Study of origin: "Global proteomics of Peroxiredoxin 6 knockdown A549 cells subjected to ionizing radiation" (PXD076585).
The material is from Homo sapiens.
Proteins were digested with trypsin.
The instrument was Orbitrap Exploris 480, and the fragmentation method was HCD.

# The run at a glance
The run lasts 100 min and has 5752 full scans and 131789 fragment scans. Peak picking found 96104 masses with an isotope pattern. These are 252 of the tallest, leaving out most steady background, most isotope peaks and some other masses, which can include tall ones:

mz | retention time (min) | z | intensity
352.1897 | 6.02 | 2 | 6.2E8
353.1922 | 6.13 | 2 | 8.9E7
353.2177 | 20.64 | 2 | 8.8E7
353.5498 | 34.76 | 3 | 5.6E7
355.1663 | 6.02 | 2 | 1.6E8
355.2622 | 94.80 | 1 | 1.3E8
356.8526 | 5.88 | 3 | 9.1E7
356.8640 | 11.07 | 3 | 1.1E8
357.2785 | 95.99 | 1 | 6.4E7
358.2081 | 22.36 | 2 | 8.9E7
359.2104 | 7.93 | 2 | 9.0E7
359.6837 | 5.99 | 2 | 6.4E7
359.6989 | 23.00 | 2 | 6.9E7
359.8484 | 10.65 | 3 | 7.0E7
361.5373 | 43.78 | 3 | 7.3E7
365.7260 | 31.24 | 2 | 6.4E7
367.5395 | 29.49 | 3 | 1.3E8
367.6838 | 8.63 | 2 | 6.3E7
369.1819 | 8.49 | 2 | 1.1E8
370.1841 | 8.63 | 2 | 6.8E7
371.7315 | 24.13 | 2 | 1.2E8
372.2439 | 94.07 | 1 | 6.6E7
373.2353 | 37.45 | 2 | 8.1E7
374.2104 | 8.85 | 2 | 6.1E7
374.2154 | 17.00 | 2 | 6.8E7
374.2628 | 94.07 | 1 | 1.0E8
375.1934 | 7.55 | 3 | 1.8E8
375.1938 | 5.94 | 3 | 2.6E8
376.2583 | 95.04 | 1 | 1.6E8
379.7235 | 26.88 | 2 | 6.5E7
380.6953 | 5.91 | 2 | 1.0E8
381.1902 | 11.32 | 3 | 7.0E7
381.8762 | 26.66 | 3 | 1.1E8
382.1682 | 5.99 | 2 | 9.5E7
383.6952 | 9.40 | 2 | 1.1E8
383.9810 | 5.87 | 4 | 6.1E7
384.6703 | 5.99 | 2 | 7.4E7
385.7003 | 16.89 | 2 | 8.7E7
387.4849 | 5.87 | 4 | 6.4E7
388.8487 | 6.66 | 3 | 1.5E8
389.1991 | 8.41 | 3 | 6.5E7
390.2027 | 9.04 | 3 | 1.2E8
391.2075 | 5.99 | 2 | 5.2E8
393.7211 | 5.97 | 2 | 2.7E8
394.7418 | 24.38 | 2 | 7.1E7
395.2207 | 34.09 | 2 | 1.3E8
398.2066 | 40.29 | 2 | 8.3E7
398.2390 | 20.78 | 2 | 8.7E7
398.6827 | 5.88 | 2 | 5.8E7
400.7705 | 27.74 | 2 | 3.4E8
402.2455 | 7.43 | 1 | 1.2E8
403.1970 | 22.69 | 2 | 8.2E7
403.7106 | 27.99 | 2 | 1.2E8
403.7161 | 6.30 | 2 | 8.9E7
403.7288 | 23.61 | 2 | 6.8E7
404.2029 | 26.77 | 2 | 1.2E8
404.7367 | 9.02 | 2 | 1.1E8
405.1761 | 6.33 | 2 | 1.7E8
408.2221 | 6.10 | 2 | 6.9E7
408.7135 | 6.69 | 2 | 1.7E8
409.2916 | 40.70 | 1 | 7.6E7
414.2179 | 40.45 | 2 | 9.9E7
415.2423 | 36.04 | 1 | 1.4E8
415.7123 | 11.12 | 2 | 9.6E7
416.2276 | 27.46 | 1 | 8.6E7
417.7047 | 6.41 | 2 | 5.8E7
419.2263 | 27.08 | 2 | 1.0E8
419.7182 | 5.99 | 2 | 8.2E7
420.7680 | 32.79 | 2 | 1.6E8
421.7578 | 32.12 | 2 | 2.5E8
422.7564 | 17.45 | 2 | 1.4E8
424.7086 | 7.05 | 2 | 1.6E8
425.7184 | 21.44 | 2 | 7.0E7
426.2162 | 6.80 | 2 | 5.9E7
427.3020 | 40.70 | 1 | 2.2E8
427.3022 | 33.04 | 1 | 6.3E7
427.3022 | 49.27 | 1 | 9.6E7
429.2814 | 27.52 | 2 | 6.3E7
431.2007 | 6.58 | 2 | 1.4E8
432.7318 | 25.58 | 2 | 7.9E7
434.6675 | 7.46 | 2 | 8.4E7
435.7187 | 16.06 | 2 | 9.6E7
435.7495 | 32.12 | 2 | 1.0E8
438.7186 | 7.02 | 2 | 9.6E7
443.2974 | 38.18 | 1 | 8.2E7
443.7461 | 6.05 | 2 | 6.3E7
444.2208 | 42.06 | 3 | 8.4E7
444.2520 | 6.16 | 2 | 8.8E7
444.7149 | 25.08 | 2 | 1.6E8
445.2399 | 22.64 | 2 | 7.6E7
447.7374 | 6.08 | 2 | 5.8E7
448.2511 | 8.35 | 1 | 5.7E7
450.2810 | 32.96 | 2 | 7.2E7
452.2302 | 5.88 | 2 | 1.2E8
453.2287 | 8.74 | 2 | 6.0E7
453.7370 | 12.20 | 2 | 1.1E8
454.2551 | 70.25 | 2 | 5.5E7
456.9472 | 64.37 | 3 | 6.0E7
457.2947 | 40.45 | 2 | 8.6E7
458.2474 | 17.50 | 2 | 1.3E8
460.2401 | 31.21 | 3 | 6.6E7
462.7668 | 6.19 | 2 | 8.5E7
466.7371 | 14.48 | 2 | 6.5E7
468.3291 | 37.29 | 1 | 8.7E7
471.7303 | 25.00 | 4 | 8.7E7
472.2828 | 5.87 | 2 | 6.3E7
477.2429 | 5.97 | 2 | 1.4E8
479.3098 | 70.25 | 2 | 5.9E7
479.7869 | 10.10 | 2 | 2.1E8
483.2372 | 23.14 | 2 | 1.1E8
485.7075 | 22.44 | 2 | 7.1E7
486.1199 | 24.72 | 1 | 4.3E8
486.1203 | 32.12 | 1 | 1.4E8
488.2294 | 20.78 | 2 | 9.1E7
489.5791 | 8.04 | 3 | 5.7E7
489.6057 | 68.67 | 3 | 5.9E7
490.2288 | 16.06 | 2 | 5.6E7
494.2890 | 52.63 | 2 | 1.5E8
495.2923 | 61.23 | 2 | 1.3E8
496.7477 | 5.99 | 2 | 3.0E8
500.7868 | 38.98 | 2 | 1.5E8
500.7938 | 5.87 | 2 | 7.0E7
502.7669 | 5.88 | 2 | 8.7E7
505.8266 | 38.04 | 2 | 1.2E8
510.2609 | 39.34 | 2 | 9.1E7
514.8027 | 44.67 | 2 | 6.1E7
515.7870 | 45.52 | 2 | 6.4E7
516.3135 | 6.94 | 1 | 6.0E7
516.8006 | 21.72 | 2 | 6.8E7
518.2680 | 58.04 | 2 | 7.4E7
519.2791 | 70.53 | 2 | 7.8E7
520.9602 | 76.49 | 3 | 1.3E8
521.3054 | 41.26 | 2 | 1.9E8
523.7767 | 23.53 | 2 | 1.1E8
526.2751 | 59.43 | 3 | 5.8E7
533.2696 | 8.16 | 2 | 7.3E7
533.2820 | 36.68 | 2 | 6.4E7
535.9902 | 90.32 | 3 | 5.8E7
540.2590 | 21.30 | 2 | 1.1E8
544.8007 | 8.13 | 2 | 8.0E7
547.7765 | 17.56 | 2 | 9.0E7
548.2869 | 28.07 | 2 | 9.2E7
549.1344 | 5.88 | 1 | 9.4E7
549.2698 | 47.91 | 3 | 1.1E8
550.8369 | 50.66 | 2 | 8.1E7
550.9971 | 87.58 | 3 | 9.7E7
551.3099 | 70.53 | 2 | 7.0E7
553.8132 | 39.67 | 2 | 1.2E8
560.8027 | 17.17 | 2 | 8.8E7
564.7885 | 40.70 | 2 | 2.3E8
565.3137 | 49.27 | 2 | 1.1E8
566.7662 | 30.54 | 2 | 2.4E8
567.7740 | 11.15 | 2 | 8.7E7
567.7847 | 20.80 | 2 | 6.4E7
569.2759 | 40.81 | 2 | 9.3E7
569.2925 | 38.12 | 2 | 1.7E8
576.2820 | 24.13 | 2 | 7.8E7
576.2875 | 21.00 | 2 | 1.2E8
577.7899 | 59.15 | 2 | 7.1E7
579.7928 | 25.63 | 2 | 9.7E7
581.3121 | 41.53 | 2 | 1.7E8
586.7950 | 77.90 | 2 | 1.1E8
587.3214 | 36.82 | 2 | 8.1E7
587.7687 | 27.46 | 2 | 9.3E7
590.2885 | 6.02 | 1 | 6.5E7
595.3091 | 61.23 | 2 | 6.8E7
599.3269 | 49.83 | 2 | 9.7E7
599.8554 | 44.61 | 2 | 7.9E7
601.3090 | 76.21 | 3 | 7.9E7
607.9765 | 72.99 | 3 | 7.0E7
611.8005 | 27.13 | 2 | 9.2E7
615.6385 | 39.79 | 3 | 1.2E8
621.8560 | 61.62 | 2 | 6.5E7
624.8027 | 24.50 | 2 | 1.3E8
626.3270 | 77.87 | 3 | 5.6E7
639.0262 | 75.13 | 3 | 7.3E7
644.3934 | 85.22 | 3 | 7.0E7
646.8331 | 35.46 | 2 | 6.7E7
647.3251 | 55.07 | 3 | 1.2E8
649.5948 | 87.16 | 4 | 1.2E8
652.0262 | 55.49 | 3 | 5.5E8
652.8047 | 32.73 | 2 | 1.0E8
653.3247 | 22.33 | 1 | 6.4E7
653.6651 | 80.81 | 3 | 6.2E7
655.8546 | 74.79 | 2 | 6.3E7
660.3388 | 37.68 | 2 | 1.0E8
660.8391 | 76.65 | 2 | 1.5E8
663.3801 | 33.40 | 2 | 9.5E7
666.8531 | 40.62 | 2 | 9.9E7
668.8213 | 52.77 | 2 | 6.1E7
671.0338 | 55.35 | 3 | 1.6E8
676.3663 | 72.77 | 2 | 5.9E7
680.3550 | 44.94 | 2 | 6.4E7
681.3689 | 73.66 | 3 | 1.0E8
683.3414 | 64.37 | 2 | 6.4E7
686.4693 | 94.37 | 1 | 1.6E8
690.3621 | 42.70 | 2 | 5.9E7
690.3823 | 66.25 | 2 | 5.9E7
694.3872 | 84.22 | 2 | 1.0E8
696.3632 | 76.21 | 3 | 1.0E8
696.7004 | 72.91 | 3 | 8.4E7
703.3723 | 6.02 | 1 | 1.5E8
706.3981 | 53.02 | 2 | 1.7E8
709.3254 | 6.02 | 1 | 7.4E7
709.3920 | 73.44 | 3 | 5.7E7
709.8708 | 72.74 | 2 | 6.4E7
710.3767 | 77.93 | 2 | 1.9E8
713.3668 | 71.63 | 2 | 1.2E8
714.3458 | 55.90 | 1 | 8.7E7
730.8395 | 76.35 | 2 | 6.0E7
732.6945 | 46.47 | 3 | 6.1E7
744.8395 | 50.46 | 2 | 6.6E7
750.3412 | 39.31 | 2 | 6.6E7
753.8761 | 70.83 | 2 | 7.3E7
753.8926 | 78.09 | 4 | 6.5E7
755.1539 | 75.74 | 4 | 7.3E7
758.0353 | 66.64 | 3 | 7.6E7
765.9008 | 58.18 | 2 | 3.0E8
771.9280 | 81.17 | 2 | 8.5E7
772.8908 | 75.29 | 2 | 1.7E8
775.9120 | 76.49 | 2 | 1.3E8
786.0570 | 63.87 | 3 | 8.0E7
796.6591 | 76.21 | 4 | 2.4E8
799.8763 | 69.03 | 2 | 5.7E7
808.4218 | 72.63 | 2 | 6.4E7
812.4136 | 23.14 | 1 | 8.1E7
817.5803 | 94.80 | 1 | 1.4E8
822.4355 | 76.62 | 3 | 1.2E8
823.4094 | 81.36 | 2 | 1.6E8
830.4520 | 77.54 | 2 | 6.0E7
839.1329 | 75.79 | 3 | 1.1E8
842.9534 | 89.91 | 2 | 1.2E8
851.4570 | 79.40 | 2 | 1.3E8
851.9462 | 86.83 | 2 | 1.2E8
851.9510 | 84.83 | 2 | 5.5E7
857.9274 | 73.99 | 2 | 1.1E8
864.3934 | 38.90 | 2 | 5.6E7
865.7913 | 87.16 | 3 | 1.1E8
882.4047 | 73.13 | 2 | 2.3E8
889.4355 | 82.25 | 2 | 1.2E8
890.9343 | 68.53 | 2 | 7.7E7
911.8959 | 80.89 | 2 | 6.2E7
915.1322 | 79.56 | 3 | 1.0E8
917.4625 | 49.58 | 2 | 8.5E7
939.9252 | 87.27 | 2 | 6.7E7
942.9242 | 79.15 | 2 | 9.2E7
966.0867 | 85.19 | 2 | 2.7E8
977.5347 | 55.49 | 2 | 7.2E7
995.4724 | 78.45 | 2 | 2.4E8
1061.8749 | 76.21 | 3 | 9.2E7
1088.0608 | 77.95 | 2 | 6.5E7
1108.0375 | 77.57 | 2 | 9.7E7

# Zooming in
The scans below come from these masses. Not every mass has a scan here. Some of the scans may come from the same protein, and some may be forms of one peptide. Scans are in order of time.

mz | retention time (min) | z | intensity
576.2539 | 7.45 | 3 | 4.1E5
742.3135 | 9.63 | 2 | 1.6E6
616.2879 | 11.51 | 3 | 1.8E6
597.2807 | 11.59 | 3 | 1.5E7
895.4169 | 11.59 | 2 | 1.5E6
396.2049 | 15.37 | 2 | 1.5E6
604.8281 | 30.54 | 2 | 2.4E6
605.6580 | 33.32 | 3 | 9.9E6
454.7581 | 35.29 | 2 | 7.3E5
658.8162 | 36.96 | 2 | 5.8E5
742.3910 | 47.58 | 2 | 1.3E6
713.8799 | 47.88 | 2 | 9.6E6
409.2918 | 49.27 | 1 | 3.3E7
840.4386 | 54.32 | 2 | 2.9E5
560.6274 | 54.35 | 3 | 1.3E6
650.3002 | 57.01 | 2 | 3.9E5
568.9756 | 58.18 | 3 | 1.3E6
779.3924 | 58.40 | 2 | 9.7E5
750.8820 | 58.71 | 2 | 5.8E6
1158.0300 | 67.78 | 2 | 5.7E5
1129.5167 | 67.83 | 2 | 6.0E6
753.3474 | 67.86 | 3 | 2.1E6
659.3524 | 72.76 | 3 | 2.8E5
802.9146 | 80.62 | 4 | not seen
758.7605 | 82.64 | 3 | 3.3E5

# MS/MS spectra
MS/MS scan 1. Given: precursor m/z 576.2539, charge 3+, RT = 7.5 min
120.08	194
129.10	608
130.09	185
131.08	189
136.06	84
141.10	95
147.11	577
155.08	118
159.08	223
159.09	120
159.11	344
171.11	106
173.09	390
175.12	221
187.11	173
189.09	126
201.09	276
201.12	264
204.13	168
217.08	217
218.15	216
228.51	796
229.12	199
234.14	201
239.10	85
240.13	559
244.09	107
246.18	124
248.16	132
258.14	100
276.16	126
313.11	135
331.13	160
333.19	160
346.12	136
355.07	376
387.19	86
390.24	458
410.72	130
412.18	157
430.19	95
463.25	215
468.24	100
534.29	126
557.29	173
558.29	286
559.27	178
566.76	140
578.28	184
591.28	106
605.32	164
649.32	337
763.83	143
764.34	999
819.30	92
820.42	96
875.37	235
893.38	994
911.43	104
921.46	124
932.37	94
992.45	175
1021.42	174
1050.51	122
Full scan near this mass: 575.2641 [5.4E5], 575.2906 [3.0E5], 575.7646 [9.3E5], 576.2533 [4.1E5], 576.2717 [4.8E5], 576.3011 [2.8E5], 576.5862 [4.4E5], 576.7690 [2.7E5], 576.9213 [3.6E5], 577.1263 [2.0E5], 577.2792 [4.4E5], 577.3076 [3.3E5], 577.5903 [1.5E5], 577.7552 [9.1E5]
What it could be:
#1 AESEEMETSQAGSKDK (99%)
Fragment annotation:
| m/z | ion |
|---|---|
| 129.10 | y1-18 |
| 130.09 | y1-17 |
| 147.11 | y1 |
| 173.09 | a2 |
| 187.11 | y3-17^2+ |
| 201.09 | b2 |
| 346.12 | ESE internal |
| 390.24 | y3 |
| 534.29 | y5 |
| 591.28 | y11^2+ |
| 605.32 | y6 |
| 763.83 | y14^2+ |
| 820.42 | y8 |
| 921.46 | y9 |
| 1050.51 | y10 |

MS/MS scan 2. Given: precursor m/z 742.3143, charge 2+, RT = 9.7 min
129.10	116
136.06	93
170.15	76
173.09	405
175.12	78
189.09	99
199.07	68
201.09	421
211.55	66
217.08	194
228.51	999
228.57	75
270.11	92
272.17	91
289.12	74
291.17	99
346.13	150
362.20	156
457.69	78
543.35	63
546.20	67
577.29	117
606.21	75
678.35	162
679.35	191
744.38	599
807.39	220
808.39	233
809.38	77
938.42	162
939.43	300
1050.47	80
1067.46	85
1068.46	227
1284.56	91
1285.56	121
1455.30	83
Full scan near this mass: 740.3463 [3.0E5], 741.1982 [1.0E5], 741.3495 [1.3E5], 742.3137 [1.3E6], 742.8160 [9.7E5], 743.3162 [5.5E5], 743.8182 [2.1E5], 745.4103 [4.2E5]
Compared with scan 1, this peptide measures about 243.13 Da lighter. The peaks in common include that scan's b2. Shifted by that mass: that scan's y5 to 291.17 (y3 here), y6 to 362.20 (y4 here), y8 to 577.29 (y6 here), y9 to 678.35 (y7 here), y10 to 807.39 (y8 here).
What it could be:
#1 AESEEMETSQAGSK (99%)
Fragment annotation:
| m/z | ion |
|---|---|
| 129.10 | y1-18 |
| 173.09 | a2 |
| 201.09 | b2 |
| 270.11 | b3-18 |
| 291.17 | y3 |
| 346.13 | ESE internal |
| 362.20 | y4 |
| 546.20 | b5 |
| 577.29 | y6 |
| 678.35 | y7 |
| 807.39 | y8 |
| 938.42 | y9 |
| 1067.46 | y10 |

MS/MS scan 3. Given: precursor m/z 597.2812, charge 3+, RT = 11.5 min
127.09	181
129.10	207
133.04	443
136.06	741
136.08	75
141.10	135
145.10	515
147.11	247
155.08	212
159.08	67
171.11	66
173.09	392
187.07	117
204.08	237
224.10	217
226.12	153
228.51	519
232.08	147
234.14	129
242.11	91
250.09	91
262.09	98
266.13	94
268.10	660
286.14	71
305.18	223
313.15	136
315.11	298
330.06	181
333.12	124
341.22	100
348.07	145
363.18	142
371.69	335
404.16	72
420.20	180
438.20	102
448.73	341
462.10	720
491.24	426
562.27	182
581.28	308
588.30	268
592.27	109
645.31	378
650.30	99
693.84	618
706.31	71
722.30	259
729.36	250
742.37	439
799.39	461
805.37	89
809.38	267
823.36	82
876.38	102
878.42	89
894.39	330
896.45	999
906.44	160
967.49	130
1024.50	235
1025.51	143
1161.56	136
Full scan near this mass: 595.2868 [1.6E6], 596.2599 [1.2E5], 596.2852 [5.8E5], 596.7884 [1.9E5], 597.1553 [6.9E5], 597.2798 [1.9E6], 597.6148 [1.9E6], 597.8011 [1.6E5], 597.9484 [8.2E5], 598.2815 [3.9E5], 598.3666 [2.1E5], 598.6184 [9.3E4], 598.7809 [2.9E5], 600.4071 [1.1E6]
What it could be:
#1 ATC[Carbamidomethyl]APQHGAPGPGPADASK (99%)
Fragment annotation:
| m/z | ion |
|---|---|
| 129.10 | y1-18 |
| 133.04 | C(cam) immonium |
| 145.10 | a2 |
| 147.11 | y1 |
| 155.08 | b2-18 |
| 159.08 | AS internal |
| 173.09 | b2 |
| 187.07 | AD internal |
| 204.08 | C[Carbamidomethyl]A-28 internal |
| 226.12 | PQ internal |
| 232.08 | C[Carbamidomethyl]A internal |
| 234.14 | y2 |
| 262.09 | TC[Carbamidomethyl] internal |
| 266.13 | QH internal |
| 286.14 | y6-17^2+ |
| 305.18 | y3 |
| 315.11 | b3-18 |
| 333.12 | b3 |
| 363.18 | y8-17^2+ |
| 371.69 | y8^2+ |
| 404.16 | b4 |
| 420.20 | y4 |
| 438.20 | PGPAD internal |
| 448.73 | y10^2+ |
| 491.24 | y5 |
| 581.28 | y13^2+ |
| 588.30 | y6 |
| 645.31 | y7 |
| 650.30 | b14^2+ |
| 693.84 | y15^2+ |
| 729.36 | y16^2+ |
| 742.37 | y8 |
| 799.39 | y9 |
| 809.38 | y17^2+ |
| 823.36 | b8 |
| 876.38 | b9-18 |
| 878.42 | y10-18 |
| 894.39 | b9 |
| 896.45 | y10 |
| 967.49 | y11 |
| 1024.50 | y12 |
| 1161.56 | y13 |

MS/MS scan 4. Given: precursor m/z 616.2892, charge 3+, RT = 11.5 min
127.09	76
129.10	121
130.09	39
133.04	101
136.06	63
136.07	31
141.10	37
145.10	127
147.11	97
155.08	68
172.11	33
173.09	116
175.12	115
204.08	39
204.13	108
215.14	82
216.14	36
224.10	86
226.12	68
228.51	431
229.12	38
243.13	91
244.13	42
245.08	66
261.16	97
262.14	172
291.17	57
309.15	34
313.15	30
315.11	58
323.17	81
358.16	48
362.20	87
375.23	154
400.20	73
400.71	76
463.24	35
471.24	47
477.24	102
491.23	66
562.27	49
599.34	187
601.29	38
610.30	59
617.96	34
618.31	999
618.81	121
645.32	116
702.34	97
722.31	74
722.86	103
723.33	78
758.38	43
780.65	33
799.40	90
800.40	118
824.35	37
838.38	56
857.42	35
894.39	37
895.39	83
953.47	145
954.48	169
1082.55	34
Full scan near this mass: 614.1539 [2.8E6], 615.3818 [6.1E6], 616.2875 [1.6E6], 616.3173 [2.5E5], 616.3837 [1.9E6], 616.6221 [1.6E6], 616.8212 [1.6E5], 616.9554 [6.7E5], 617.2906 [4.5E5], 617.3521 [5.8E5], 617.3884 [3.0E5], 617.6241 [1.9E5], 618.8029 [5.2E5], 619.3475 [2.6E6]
What it could be: no peptide assigned

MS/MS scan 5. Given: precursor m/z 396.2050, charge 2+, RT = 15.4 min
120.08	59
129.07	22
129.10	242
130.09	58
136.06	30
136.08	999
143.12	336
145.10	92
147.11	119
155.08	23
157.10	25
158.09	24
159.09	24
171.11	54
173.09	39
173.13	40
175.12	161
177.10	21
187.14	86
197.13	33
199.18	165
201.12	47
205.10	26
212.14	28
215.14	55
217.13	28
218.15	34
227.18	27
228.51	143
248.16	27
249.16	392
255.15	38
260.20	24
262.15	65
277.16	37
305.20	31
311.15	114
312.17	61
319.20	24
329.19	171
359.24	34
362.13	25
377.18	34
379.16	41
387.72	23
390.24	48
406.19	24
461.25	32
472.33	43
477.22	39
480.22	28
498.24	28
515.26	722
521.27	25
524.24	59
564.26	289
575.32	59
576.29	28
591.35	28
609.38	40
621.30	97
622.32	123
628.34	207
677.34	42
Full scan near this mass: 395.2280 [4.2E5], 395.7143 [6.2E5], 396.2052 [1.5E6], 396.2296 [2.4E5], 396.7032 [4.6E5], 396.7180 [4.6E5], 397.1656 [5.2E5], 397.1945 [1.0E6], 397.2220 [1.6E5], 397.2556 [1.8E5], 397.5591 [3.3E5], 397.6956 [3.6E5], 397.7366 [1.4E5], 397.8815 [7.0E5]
What it could be:
#1 YLGEGPR (90%)
Fragment annotation:
| m/z | ion |
|---|---|
| 136.08 | Y immonium |
| 143.12 | LG-28 internal |
| 155.08 | GP internal |
| 158.09 | y1-17 |
| 171.11 | LG internal |
| 175.12 | y1 |
| 249.16 | a2 |
| 255.15 | y2-17 |
| 277.16 | b2 |
| 312.17 | y3-17 |
| 329.19 | y3 |
| 498.24 | y5-17 |
| 515.26 | y5 |
| 628.34 | y6 |

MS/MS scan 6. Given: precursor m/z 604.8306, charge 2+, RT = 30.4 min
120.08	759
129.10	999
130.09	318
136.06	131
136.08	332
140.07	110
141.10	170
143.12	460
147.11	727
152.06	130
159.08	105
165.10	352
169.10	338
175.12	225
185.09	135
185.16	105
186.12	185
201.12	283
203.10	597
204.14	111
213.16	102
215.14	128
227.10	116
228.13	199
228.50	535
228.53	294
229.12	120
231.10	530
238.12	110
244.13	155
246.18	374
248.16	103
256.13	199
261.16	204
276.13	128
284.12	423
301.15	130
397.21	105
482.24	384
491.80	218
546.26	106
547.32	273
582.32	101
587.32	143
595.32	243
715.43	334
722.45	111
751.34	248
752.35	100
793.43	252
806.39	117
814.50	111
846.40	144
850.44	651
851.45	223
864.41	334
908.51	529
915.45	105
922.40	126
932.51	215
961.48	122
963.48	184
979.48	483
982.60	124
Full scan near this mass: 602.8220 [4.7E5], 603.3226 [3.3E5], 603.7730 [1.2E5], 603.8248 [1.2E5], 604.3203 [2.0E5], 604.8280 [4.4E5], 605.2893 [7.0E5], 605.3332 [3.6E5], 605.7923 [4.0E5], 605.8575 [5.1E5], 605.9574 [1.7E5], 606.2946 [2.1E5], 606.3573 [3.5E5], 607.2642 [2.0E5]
What it could be:
#1 DK[Carbamidomethyl]GEYTLVVK (55%)
#2 DKGE[Carbamidomethyl]YTLVVK (15%)
The fragments leave the site open.
Fragment annotation for the first candidate:
| m/z | ion |
|---|---|
| 129.10 | y1-18 |
| 130.09 | y1-17 |
| 136.08 | Y immonium |
| 147.11 | y1 |
| 246.18 | y2 |
| 284.12 | b2-17 |
| 301.15 | b2 |
| 482.24 | b8^2+ |
| 547.32 | y9^2+ |
| 722.45 | y6 |
| 751.34 | b6 |
| 846.40 | b7-18 |
| 864.41 | b7 |
| 908.51 | y8 |
| 963.48 | b8 |

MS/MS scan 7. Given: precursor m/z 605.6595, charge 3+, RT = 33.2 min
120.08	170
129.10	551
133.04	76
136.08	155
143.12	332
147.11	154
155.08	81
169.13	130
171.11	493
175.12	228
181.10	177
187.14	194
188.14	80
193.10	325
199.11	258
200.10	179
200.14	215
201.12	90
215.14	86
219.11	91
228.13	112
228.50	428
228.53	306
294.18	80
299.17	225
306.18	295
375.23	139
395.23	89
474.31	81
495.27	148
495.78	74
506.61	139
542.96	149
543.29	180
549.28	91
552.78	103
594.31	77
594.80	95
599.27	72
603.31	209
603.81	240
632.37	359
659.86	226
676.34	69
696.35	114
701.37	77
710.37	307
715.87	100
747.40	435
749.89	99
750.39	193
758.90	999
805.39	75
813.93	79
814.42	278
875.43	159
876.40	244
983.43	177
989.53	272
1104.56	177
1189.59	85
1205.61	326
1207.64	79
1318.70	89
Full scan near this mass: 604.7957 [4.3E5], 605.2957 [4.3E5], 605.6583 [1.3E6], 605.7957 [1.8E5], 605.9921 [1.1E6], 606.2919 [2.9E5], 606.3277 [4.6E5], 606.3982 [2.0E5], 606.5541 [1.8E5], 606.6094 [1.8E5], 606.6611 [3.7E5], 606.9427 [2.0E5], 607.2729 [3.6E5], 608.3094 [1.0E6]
What it could be:
#1 VAQPTITDNKDGTVTVR (99%)
Fragment annotation:
| m/z | ion |
|---|---|
| 143.12 | a2 |
| 171.11 | b2 |
| 175.12 | y1 |
| 181.10 | PT-18 internal |
| 187.14 | TI-28 internal |
| 199.11 | PT internal |
| 200.10 | AQ internal |
| 201.12 | TV internal |
| 215.14 | TI internal |
| 299.17 | b3 |
| 375.23 | y3 |
| 474.31 | y4 |
| 495.27 | y9^2+ |
| 552.78 | y10^2+ |
| 594.31 | y11-18^2+ |
| 594.80 | y11-17^2+ |
| 603.31 | y11^2+ |
| 603.81 | y11^2+ iso1 |
| 632.37 | y6 |
| 659.86 | y12^2+ |
| 701.37 | y13-18^2+ |
| 710.37 | y13^2+ |
| 747.40 | y7 |
| 749.89 | y14-18^2+ |
| 750.39 | y14-17^2+ |
| 758.90 | y14^2+ |
| 813.93 | y15-18^2+ |
| 814.42 | y15-17^2+ |
| 989.53 | y9 |
| 1104.56 | y10 |
| 1205.61 | y11 |
| 1318.70 | y12 |

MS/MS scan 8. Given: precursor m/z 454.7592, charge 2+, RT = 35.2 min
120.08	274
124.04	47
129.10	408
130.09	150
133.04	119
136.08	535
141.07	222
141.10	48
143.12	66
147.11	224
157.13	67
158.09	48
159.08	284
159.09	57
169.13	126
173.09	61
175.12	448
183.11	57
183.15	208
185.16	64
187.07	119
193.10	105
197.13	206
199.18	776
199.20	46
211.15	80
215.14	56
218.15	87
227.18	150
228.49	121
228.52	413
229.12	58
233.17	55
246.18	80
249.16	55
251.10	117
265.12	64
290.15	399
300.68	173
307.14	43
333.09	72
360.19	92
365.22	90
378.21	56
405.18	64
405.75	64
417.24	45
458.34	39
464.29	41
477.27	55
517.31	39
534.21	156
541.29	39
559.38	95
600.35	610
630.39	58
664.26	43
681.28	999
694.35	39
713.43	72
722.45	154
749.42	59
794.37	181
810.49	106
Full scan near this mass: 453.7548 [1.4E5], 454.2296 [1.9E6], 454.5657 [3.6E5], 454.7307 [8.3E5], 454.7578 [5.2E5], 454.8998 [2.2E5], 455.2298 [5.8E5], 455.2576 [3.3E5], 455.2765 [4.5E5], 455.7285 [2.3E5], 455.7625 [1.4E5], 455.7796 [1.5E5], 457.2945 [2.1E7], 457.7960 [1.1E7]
What it could be:
#1 GEYTLVVK (99%)
Fragment annotation:
| m/z | ion |
|---|---|
| 129.10 | y1-18 |
| 130.09 | y1-17 |
| 136.08 | Y immonium |
| 147.11 | y1 |
| 159.08 | a2 |
| 187.07 | b2 |
| 246.18 | y2 |
| 417.24 | y7-18^2+ |
| 458.34 | y4 |
| 559.38 | y5 |
| 722.45 | y6 |

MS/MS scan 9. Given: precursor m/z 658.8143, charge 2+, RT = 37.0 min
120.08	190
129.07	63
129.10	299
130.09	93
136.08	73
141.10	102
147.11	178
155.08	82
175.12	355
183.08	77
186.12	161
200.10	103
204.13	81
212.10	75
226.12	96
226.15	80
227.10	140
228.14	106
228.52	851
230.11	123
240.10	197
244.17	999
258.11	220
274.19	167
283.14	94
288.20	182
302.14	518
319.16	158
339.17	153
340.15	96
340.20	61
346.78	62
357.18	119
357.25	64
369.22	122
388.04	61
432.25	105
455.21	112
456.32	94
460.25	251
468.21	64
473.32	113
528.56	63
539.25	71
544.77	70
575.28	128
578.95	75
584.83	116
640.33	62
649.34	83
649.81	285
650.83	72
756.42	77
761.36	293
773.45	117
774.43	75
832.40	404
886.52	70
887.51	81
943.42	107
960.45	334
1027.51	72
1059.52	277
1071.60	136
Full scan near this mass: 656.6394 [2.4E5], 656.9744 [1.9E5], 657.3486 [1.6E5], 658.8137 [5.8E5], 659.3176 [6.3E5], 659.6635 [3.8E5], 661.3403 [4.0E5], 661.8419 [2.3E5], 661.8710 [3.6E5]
What it could be:
#1 QEVQAWDGEVR (99%)
Fragment annotation:
| m/z | ion |
|---|---|
| 175.12 | y1 |
| 230.11 | a2 |
| 240.10 | b2-18 |
| 258.11 | b2 |
| 274.19 | y2 |
| 339.17 | b3-18 |
| 340.15 | b3-17 |
| 357.18 | b3 |
| 460.25 | y4 |
| 468.21 | b4-17 |
| 539.25 | b5-17 |
| 575.28 | y5 |
| 649.81 | precursor-18^2+ |
| 761.36 | y6 |
| 832.40 | y7 |
| 943.42 | y8-17 |
| 960.45 | y8 |
| 1059.52 | y9 |

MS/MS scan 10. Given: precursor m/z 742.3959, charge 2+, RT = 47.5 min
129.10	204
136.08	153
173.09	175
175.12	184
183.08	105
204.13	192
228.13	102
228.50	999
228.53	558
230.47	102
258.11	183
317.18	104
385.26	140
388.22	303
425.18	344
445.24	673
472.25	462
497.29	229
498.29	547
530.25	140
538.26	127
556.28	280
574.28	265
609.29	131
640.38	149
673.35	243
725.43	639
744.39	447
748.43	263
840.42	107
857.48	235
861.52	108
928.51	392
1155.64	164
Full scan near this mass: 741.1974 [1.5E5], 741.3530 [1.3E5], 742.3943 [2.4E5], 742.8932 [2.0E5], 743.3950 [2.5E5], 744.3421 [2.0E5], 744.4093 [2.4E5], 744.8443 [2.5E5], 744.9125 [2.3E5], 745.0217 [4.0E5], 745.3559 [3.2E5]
What it could be: not identified

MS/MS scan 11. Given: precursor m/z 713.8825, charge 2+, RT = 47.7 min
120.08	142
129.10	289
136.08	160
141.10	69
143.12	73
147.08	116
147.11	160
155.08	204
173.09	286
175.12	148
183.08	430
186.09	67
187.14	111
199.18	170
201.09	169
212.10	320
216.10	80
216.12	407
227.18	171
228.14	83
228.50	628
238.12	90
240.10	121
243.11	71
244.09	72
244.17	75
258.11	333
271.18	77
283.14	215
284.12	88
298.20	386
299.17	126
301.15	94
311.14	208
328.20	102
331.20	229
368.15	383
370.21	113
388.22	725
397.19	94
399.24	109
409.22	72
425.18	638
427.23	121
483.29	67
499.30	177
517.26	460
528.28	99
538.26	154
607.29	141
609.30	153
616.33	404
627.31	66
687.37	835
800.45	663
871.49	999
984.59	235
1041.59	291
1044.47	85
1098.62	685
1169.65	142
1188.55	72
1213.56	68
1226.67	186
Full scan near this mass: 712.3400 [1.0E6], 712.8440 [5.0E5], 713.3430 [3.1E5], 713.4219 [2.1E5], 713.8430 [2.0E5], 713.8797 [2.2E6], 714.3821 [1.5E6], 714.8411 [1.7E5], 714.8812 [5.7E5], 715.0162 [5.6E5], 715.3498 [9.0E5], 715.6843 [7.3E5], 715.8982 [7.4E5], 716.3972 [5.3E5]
What it could be:
#1 EAGAGGLAIAVEGPSK (99%)
Fragment annotation:
| m/z | ion |
|---|---|
| 129.10 | y1-18 |
| 147.11 | y1 |
| 155.08 | GP internal |
| 173.09 | a2 |
| 183.08 | b2-18 |
| 186.09 | GAG internal |
| 201.09 | b2 |
| 228.14 | GGL internal |
| 240.10 | b3-18 |
| 243.11 | GAGG internal |
| 258.11 | b3 |
| 284.12 | EGP internal |
| 299.17 | AGGL internal |
| 311.14 | b4-18 |
| 331.20 | y3 |
| 368.15 | b5-18 |
| 370.21 | y4-18 |
| 388.22 | y4 |
| 425.18 | b6-18 |
| 517.26 | y5 |
| 538.26 | b7-18 |
| 609.30 | b8-18 |
| 616.33 | y6 |
| 627.31 | b8 |
| 687.37 | y7 |
| 800.45 | y8 |
| 871.49 | y9 |
| 1041.59 | y11 |
| 1098.62 | y12 |
| 1169.65 | y13 |
| 1226.67 | y14 |

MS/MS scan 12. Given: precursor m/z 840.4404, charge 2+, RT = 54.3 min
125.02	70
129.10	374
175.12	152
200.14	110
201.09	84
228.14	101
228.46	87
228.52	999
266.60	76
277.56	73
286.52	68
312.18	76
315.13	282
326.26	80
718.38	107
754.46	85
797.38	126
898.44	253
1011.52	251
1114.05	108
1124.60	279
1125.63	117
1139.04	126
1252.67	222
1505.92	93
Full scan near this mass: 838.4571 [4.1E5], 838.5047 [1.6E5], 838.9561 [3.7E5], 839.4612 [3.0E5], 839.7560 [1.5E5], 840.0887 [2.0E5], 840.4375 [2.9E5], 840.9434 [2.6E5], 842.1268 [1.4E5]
What it could be:
#1 AENLQLLTENELHR (99%)
Fragment annotation:
| m/z | ion |
|---|---|
| 175.12 | y1 |
| 201.09 | b2 |
| 312.18 | y2 |
| 315.13 | b3 |
| 797.38 | y6 |
| 898.44 | y7 |
| 1011.52 | y8 |
| 1124.60 | y9 |
| 1252.67 | y10 |

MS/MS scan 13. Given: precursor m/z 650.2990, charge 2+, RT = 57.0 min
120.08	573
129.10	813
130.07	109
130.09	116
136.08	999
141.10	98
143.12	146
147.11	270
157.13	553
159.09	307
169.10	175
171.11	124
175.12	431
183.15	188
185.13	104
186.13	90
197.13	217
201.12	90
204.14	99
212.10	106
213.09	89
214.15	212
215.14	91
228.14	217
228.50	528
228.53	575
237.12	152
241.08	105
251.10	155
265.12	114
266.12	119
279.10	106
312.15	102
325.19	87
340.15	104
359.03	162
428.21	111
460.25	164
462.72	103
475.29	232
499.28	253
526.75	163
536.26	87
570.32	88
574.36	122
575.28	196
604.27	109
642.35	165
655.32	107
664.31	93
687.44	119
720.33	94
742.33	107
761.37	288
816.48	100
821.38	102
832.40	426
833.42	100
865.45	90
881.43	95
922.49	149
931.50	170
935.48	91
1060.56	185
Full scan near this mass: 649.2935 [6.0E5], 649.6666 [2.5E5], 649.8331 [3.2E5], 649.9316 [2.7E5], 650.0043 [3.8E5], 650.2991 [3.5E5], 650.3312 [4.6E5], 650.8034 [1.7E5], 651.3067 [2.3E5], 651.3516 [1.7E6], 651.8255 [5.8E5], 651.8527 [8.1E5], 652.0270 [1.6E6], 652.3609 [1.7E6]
Compared with scan 9, the neutral mass is about 17.03 Da lighter. Recurring here: scan 9's y1, y4, y5, y6 and y7. Moved by the same mass: that scan's b2 to 241.08, b3 to 340.15.
What it could be:
#1 [Gln->pyro-Glu]-QEVQAWDGEVR (99%)
Fragment annotation:
| m/z | ion |
|---|---|
| 159.09 | W immonium |
| 175.12 | y1 |
| 213.09 | a2 |
| 241.08 | b2 |
| 312.15 | a3 |
| 340.15 | b3 |
| 460.25 | y4 |
| 575.28 | y5 |
| 761.37 | y6 |
| 832.40 | y7 |

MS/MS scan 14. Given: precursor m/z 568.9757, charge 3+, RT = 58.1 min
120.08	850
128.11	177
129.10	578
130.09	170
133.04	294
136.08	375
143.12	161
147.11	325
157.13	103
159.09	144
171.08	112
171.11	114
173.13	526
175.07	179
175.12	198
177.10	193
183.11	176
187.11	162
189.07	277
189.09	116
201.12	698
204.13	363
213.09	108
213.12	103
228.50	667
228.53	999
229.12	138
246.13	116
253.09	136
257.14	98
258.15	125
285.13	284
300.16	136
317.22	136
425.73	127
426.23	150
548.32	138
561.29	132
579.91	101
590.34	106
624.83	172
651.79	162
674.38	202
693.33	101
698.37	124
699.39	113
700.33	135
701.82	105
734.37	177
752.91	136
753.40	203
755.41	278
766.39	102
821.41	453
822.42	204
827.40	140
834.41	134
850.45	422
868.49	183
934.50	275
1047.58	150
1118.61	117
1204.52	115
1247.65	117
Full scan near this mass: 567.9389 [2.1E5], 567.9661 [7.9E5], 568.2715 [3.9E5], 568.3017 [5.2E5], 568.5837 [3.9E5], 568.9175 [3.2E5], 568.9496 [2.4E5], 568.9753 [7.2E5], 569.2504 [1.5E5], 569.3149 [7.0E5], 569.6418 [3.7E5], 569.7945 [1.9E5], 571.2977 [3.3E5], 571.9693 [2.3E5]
What it could be:
#1 VTSAVEALLSADSASRK (99%)
Fragment annotation:
| m/z | ion |
|---|---|
| 129.10 | y1-18 |
| 130.09 | y1-17 |
| 147.11 | y1 |
| 173.13 | a2 |
| 183.11 | b2-18 |
| 201.12 | b2 |
| 258.15 | SAV internal |
| 300.16 | AVE internal |
| 548.32 | y5 |
| 734.37 | y7 |
| 752.91 | y15^2+ |
| 753.40 | b8-18 |
| 821.41 | y8 |
| 934.50 | y9 |
| 1047.58 | y10 |
| 1118.61 | y11 |
| 1247.65 | y12 |

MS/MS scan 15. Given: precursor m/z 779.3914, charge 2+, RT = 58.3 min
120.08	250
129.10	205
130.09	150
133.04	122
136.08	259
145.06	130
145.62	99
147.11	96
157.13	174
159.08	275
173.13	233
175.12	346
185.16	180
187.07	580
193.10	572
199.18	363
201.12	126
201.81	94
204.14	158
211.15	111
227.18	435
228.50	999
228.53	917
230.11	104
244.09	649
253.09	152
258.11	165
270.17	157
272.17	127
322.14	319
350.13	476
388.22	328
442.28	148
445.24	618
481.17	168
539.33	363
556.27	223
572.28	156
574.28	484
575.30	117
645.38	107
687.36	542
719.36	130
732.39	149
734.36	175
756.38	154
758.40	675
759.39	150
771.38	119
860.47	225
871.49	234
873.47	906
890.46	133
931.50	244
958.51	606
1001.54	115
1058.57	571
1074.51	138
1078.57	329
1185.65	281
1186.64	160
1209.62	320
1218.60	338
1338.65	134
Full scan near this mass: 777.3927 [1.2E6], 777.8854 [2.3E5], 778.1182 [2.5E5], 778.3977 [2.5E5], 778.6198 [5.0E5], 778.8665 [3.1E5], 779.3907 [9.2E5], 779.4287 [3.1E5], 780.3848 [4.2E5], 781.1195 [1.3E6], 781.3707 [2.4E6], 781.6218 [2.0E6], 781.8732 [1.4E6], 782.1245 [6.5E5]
What it could be:
#1 DAGEGGLSLAIEGPSK[Carbamidomethyl] (30%)
#2 DAGEGGLSLAIE[Carbamidomethyl]GPSK (10%)
The fragments leave the site open.
Fragment annotation for the first candidate:
| m/z | ion |
|---|---|
| 159.08 | a2 |
| 187.07 | b2 |
| 204.14 | y1 |
| 244.09 | b3 |
| 258.11 | AGE internal |
| 388.22 | y3 |
| 445.24 | y4 |
| 556.27 | y5-18 |
| 574.28 | y5 |
| 687.36 | y6 |
| 758.40 | y7 |
| 871.49 | y8 |
| 958.51 | y9 |
| 1185.65 | y12 |

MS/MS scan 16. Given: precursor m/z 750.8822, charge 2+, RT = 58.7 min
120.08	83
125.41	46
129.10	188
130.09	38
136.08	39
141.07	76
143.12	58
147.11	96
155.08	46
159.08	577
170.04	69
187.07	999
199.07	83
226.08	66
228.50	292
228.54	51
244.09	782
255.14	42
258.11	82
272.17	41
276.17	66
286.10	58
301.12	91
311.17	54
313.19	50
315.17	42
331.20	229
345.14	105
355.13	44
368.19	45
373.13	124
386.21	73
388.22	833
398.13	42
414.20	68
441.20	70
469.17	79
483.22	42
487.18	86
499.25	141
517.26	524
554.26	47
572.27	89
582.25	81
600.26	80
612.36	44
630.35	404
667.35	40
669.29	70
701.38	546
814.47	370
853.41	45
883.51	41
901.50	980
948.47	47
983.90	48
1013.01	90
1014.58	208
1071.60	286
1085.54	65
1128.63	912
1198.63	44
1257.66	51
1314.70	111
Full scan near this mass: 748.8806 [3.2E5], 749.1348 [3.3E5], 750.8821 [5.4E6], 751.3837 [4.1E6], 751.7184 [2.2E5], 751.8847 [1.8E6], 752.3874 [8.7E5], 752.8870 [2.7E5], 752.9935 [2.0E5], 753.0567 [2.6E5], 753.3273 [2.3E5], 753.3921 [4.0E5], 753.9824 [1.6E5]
What it could be:
#1 DAGEGGLSLAIEGPSK (99%)
Fragment annotation:
| m/z | ion |
|---|---|
| 129.10 | y1-18 |
| 130.09 | y1-17 |
| 147.11 | y1 |
| 155.08 | GP internal |
| 159.08 | a2 |
| 187.07 | b2 |
| 226.08 | b3-18 |
| 244.09 | b3 |
| 258.11 | AGE internal |
| 301.12 | GEGG internal |
| 313.19 | y3-18 |
| 315.17 | GGLS internal |
| 331.20 | y3 |
| 345.14 | a4 |
| 355.13 | b4-18 |
| 373.13 | b4 |
| 388.22 | y4 |
| 469.17 | b6-18 |
| 487.18 | b6 |
| 499.25 | y5-18 |
| 517.26 | y5 |
| 572.27 | a7 |
| 582.25 | b7-18 |
| 600.26 | b7 |
| 630.35 | y6 |
| 669.29 | b8-18 |
| 701.38 | y7 |
| 814.47 | y8 |
| 853.41 | b10-18 |
| 901.50 | y9 |
| 1014.58 | y10 |
| 1071.60 | y11 |
| 1128.63 | y12 |
| 1257.66 | y13 |
| 1314.70 | y14 |

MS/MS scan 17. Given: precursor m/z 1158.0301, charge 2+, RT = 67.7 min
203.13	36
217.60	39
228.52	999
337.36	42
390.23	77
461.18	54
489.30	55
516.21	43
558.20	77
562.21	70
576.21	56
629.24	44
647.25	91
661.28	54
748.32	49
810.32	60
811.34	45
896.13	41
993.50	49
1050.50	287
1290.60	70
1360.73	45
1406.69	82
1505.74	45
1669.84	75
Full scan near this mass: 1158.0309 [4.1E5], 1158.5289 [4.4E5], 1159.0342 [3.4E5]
What it could be: not identified

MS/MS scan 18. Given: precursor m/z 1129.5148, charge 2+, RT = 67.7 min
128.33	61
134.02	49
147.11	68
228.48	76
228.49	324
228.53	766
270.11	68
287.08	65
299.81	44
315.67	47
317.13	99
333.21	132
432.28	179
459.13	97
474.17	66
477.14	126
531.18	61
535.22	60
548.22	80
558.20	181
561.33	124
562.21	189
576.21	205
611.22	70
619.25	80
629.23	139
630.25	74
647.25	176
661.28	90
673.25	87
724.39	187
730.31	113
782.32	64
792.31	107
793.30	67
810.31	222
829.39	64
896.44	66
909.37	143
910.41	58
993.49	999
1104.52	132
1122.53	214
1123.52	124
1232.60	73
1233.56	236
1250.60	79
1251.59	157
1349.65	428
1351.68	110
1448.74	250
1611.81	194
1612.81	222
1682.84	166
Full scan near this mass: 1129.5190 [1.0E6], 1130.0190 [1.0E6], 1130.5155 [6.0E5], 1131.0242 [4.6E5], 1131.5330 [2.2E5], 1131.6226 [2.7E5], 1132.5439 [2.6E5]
What it could be:
#1 DGSC[Carbamidomethyl]GVAYVVQEPGDYEVSVK (99%)
Fragment annotation:
| m/z | ion |
|---|---|
| 147.11 | y1 |
| 270.11 | PGD internal |
| 317.13 | C[Carbamidomethyl]GV internal |
| 333.21 | y3 |
| 432.28 | y4 |
| 459.13 | b5-18 |
| 477.14 | b5 |
| 548.22 | a6 |
| 558.20 | b6-18 |
| 561.33 | y5 |
| 562.21 | PGDYE internal |
| 576.21 | b6 |
| 619.25 | a7 |
| 629.23 | b7-18 |
| 647.25 | b7 |
| 661.28 | PGDYEV internal |
| 724.39 | y6 |
| 782.32 | a8 |
| 792.31 | b8-18 |
| 810.31 | b8 |
| 896.44 | y8 |
| 909.37 | b9 |
| 993.49 | y9 |
| 1104.52 | y10-18 |
| 1122.53 | y10 |
| 1232.60 | y11-18 |
| 1233.56 | y11-17 |
| 1250.60 | y11 |
| 1349.65 | y12 |
| 1448.74 | y13 |
| 1611.81 | y14 |
| 1612.81 | y14 iso1 |
| 1682.84 | y15 |

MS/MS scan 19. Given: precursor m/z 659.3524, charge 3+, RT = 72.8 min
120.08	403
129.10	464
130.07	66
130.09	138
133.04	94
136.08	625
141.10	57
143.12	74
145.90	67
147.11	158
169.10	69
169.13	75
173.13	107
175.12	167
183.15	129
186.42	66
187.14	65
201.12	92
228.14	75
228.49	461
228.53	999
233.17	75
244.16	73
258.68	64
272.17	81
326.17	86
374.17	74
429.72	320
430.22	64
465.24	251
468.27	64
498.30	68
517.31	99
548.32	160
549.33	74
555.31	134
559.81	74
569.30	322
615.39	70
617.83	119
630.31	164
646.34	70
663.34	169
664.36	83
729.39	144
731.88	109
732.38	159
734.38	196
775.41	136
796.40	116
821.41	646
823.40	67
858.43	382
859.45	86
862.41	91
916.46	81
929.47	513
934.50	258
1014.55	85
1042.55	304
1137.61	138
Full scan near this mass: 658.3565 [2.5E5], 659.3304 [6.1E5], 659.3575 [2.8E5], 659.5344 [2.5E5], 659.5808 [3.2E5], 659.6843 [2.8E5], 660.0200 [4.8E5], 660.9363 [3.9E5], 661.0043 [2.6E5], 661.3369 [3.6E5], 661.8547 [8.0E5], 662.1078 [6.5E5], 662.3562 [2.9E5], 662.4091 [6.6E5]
Compared with scan 14, the neutral mass is about 271.13 Da heavier. Recurring here: that scan's y1, y5, y7, y8 and y9.
What it could be:
#1 DRVTSAVEALLSADSASRK (99%)
Fragment annotation:
| m/z | ion |
|---|---|
| 129.10 | y1-18 |
| 130.09 | y1-17 |
| 147.11 | y1 |
| 429.72 | b8^2+ |
| 465.24 | b9^2+ |
| 548.32 | y5 |
| 559.81 | y11^2+ |
| 630.31 | b6 |
| 663.34 | y6 |
| 729.39 | b7 |
| 734.38 | y7 |
| 821.41 | y8 |
| 858.43 | b8 |
| 929.47 | b9 |
| 934.50 | y9 |
| 1042.55 | b10 |

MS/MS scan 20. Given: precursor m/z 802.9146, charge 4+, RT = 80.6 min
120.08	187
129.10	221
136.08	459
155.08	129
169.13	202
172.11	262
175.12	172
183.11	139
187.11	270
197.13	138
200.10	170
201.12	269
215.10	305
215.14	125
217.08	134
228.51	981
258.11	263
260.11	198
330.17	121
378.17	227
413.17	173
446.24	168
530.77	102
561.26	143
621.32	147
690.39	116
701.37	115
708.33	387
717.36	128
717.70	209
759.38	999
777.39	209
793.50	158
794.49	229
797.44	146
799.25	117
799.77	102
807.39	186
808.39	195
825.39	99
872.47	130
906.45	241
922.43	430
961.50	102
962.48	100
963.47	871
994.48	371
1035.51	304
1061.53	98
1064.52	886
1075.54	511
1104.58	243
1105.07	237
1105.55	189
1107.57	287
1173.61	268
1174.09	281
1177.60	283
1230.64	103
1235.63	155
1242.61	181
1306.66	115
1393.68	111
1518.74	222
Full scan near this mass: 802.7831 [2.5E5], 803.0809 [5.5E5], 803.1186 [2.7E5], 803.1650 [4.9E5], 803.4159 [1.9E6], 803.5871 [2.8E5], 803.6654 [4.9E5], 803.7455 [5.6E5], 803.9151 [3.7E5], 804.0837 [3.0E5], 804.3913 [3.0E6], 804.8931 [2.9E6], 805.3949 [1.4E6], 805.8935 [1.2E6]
What it could be:
#1 VDYIMQLPVPMDAALNKEELLEYEEKK (60%)
Fragment annotation:
| m/z | ion |
|---|---|
| 129.10 | y1-18 |
| 136.08 | Y immonium |
| 187.11 | a2 |
| 215.10 | b2 |
| 378.17 | b3 |
| 717.36 | y18^3+ |
| 807.39 | y6-18 |
| 808.39 | y6-18 iso1 |
| 825.39 | y6 |
| 961.50 | y16^2+ |
| 1075.54 | y18^2+ |
| 1173.61 | y20^2+ |
Looks chimeric with: QAPQTIHLPSGEILDVFDAAER (3+), giving y1 175.12, b2 200.10, y4 446.24, y5 561.26, y6 708.33, y8 922.43, y9 1035.51

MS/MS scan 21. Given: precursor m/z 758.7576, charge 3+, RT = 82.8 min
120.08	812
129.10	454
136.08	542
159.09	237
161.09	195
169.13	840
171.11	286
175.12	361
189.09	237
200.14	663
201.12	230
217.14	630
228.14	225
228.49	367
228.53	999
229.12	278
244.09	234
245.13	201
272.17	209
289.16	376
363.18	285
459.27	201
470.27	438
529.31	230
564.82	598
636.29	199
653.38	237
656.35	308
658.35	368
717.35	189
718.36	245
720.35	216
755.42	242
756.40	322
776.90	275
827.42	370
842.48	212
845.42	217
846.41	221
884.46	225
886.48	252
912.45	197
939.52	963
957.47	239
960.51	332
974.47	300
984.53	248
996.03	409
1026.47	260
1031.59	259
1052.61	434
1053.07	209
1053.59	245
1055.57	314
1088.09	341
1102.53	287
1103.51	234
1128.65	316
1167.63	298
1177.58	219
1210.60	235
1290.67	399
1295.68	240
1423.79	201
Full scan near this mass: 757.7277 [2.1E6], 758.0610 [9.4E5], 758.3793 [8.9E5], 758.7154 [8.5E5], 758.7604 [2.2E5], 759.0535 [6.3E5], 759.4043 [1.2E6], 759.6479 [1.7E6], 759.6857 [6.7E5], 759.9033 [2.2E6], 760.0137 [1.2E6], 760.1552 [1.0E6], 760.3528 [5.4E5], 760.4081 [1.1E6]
What it could be:
#1 VALAYGIYKQDLPALEEKPR (99%)
Fragment annotation:
| m/z | ion |
|---|---|
| 136.08 | Y immonium |
| 171.11 | b2 |
| 175.12 | y1 |
| 272.17 | y2 |
| 470.27 | y8^2+ |
| 529.31 | y4 |
| 658.35 | y5 |
| 842.48 | y7 |
| 939.52 | y8 |
| 960.51 | y16^2+ |
| 996.03 | y17^2+ |
| 1052.61 | y9 |
| 1088.09 | y19^2+ |
| 1167.63 | y10 |
| 1295.68 | y11 |
| 1423.79 | y12 |

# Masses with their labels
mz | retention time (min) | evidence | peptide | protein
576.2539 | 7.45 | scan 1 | AESEEMETSQAGSKDK | HSPA4
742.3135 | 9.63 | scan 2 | AESEEMETSQAGSK | HSPA4
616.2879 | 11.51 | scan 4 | unassigned | -
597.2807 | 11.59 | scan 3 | ATC[Carbamidomethyl]APQHGAPGPGPADASK | FLNA
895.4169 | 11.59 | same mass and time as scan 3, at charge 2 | ATC[Carbamidomethyl]APQHGAPGPGPADASK | FLNA
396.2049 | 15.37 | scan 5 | YLGEGPR | PSMC4
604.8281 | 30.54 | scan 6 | DK[Carbamidomethyl]GEYTLVVK (uncertain) | FLNA, if the peptide is right
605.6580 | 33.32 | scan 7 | VAQPTITDNKDGTVTVR | FLNA
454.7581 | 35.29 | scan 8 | GEYTLVVK | FLNA
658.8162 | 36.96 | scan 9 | QEVQAWDGEVR | USP5
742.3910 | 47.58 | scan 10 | unassigned | -
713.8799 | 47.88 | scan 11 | EAGAGGLAIAVEGPSK | FLNA
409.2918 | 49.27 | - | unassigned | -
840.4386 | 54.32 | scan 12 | AENLQLLTENELHR | HEXIM1
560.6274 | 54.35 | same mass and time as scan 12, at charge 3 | AENLQLLTENELHR | HEXIM1
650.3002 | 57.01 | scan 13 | [Gln->pyro-Glu]-QEVQAWDGEVR | USP5
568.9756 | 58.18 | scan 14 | VTSAVEALLSADSASRK | USP5
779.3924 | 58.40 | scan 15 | DAGEGGLSLAIEGPSK[Carbamidomethyl] (only a guess) | FLNA, if the peptide is right
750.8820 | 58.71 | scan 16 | DAGEGGLSLAIEGPSK | FLNA
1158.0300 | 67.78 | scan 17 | unassigned | -
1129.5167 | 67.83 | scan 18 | DGSC[Carbamidomethyl]GVAYVVQEPGDYEVSVK | FLNA
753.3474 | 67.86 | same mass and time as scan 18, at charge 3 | DGSC[Carbamidomethyl]GVAYVVQEPGDYEVSVK | FLNA
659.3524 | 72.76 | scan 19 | DRVTSAVEALLSADSASRK | USP5
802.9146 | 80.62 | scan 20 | VDYIMQLPVPMDAALNKEELLEYEEKK (uncertain) | USP5, if the peptide is right
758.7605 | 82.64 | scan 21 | VALAYGIYKQDLPALEEKPR | HSPA4

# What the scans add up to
- Scans 1, 2 and 21: 3 peptides of Heat shock 70 kDa protein 4 (HSPA4, P34932). These scans cover residues 177-196 and 544-559 of its 840 residues.
- Scans 3, 7, 8, 11, 16 and 18: 6 peptides of Filamin-A (FLNA, P21333). These scans cover residues 1815-1831, 1892-1907, 2265-2280, 2290-2310, 2541-2559 and 2624-2631 of its 2647 residues. Scans 6 and 15 may belong here too.
- Scans 9, 13, 14 and 19: 3 peptides of Ubiquitin carboxyl-terminal hydrolase 5 (USP5, P45974). These scans cover residues 145-174 of its 858 residues. Scan 20 may belong here too.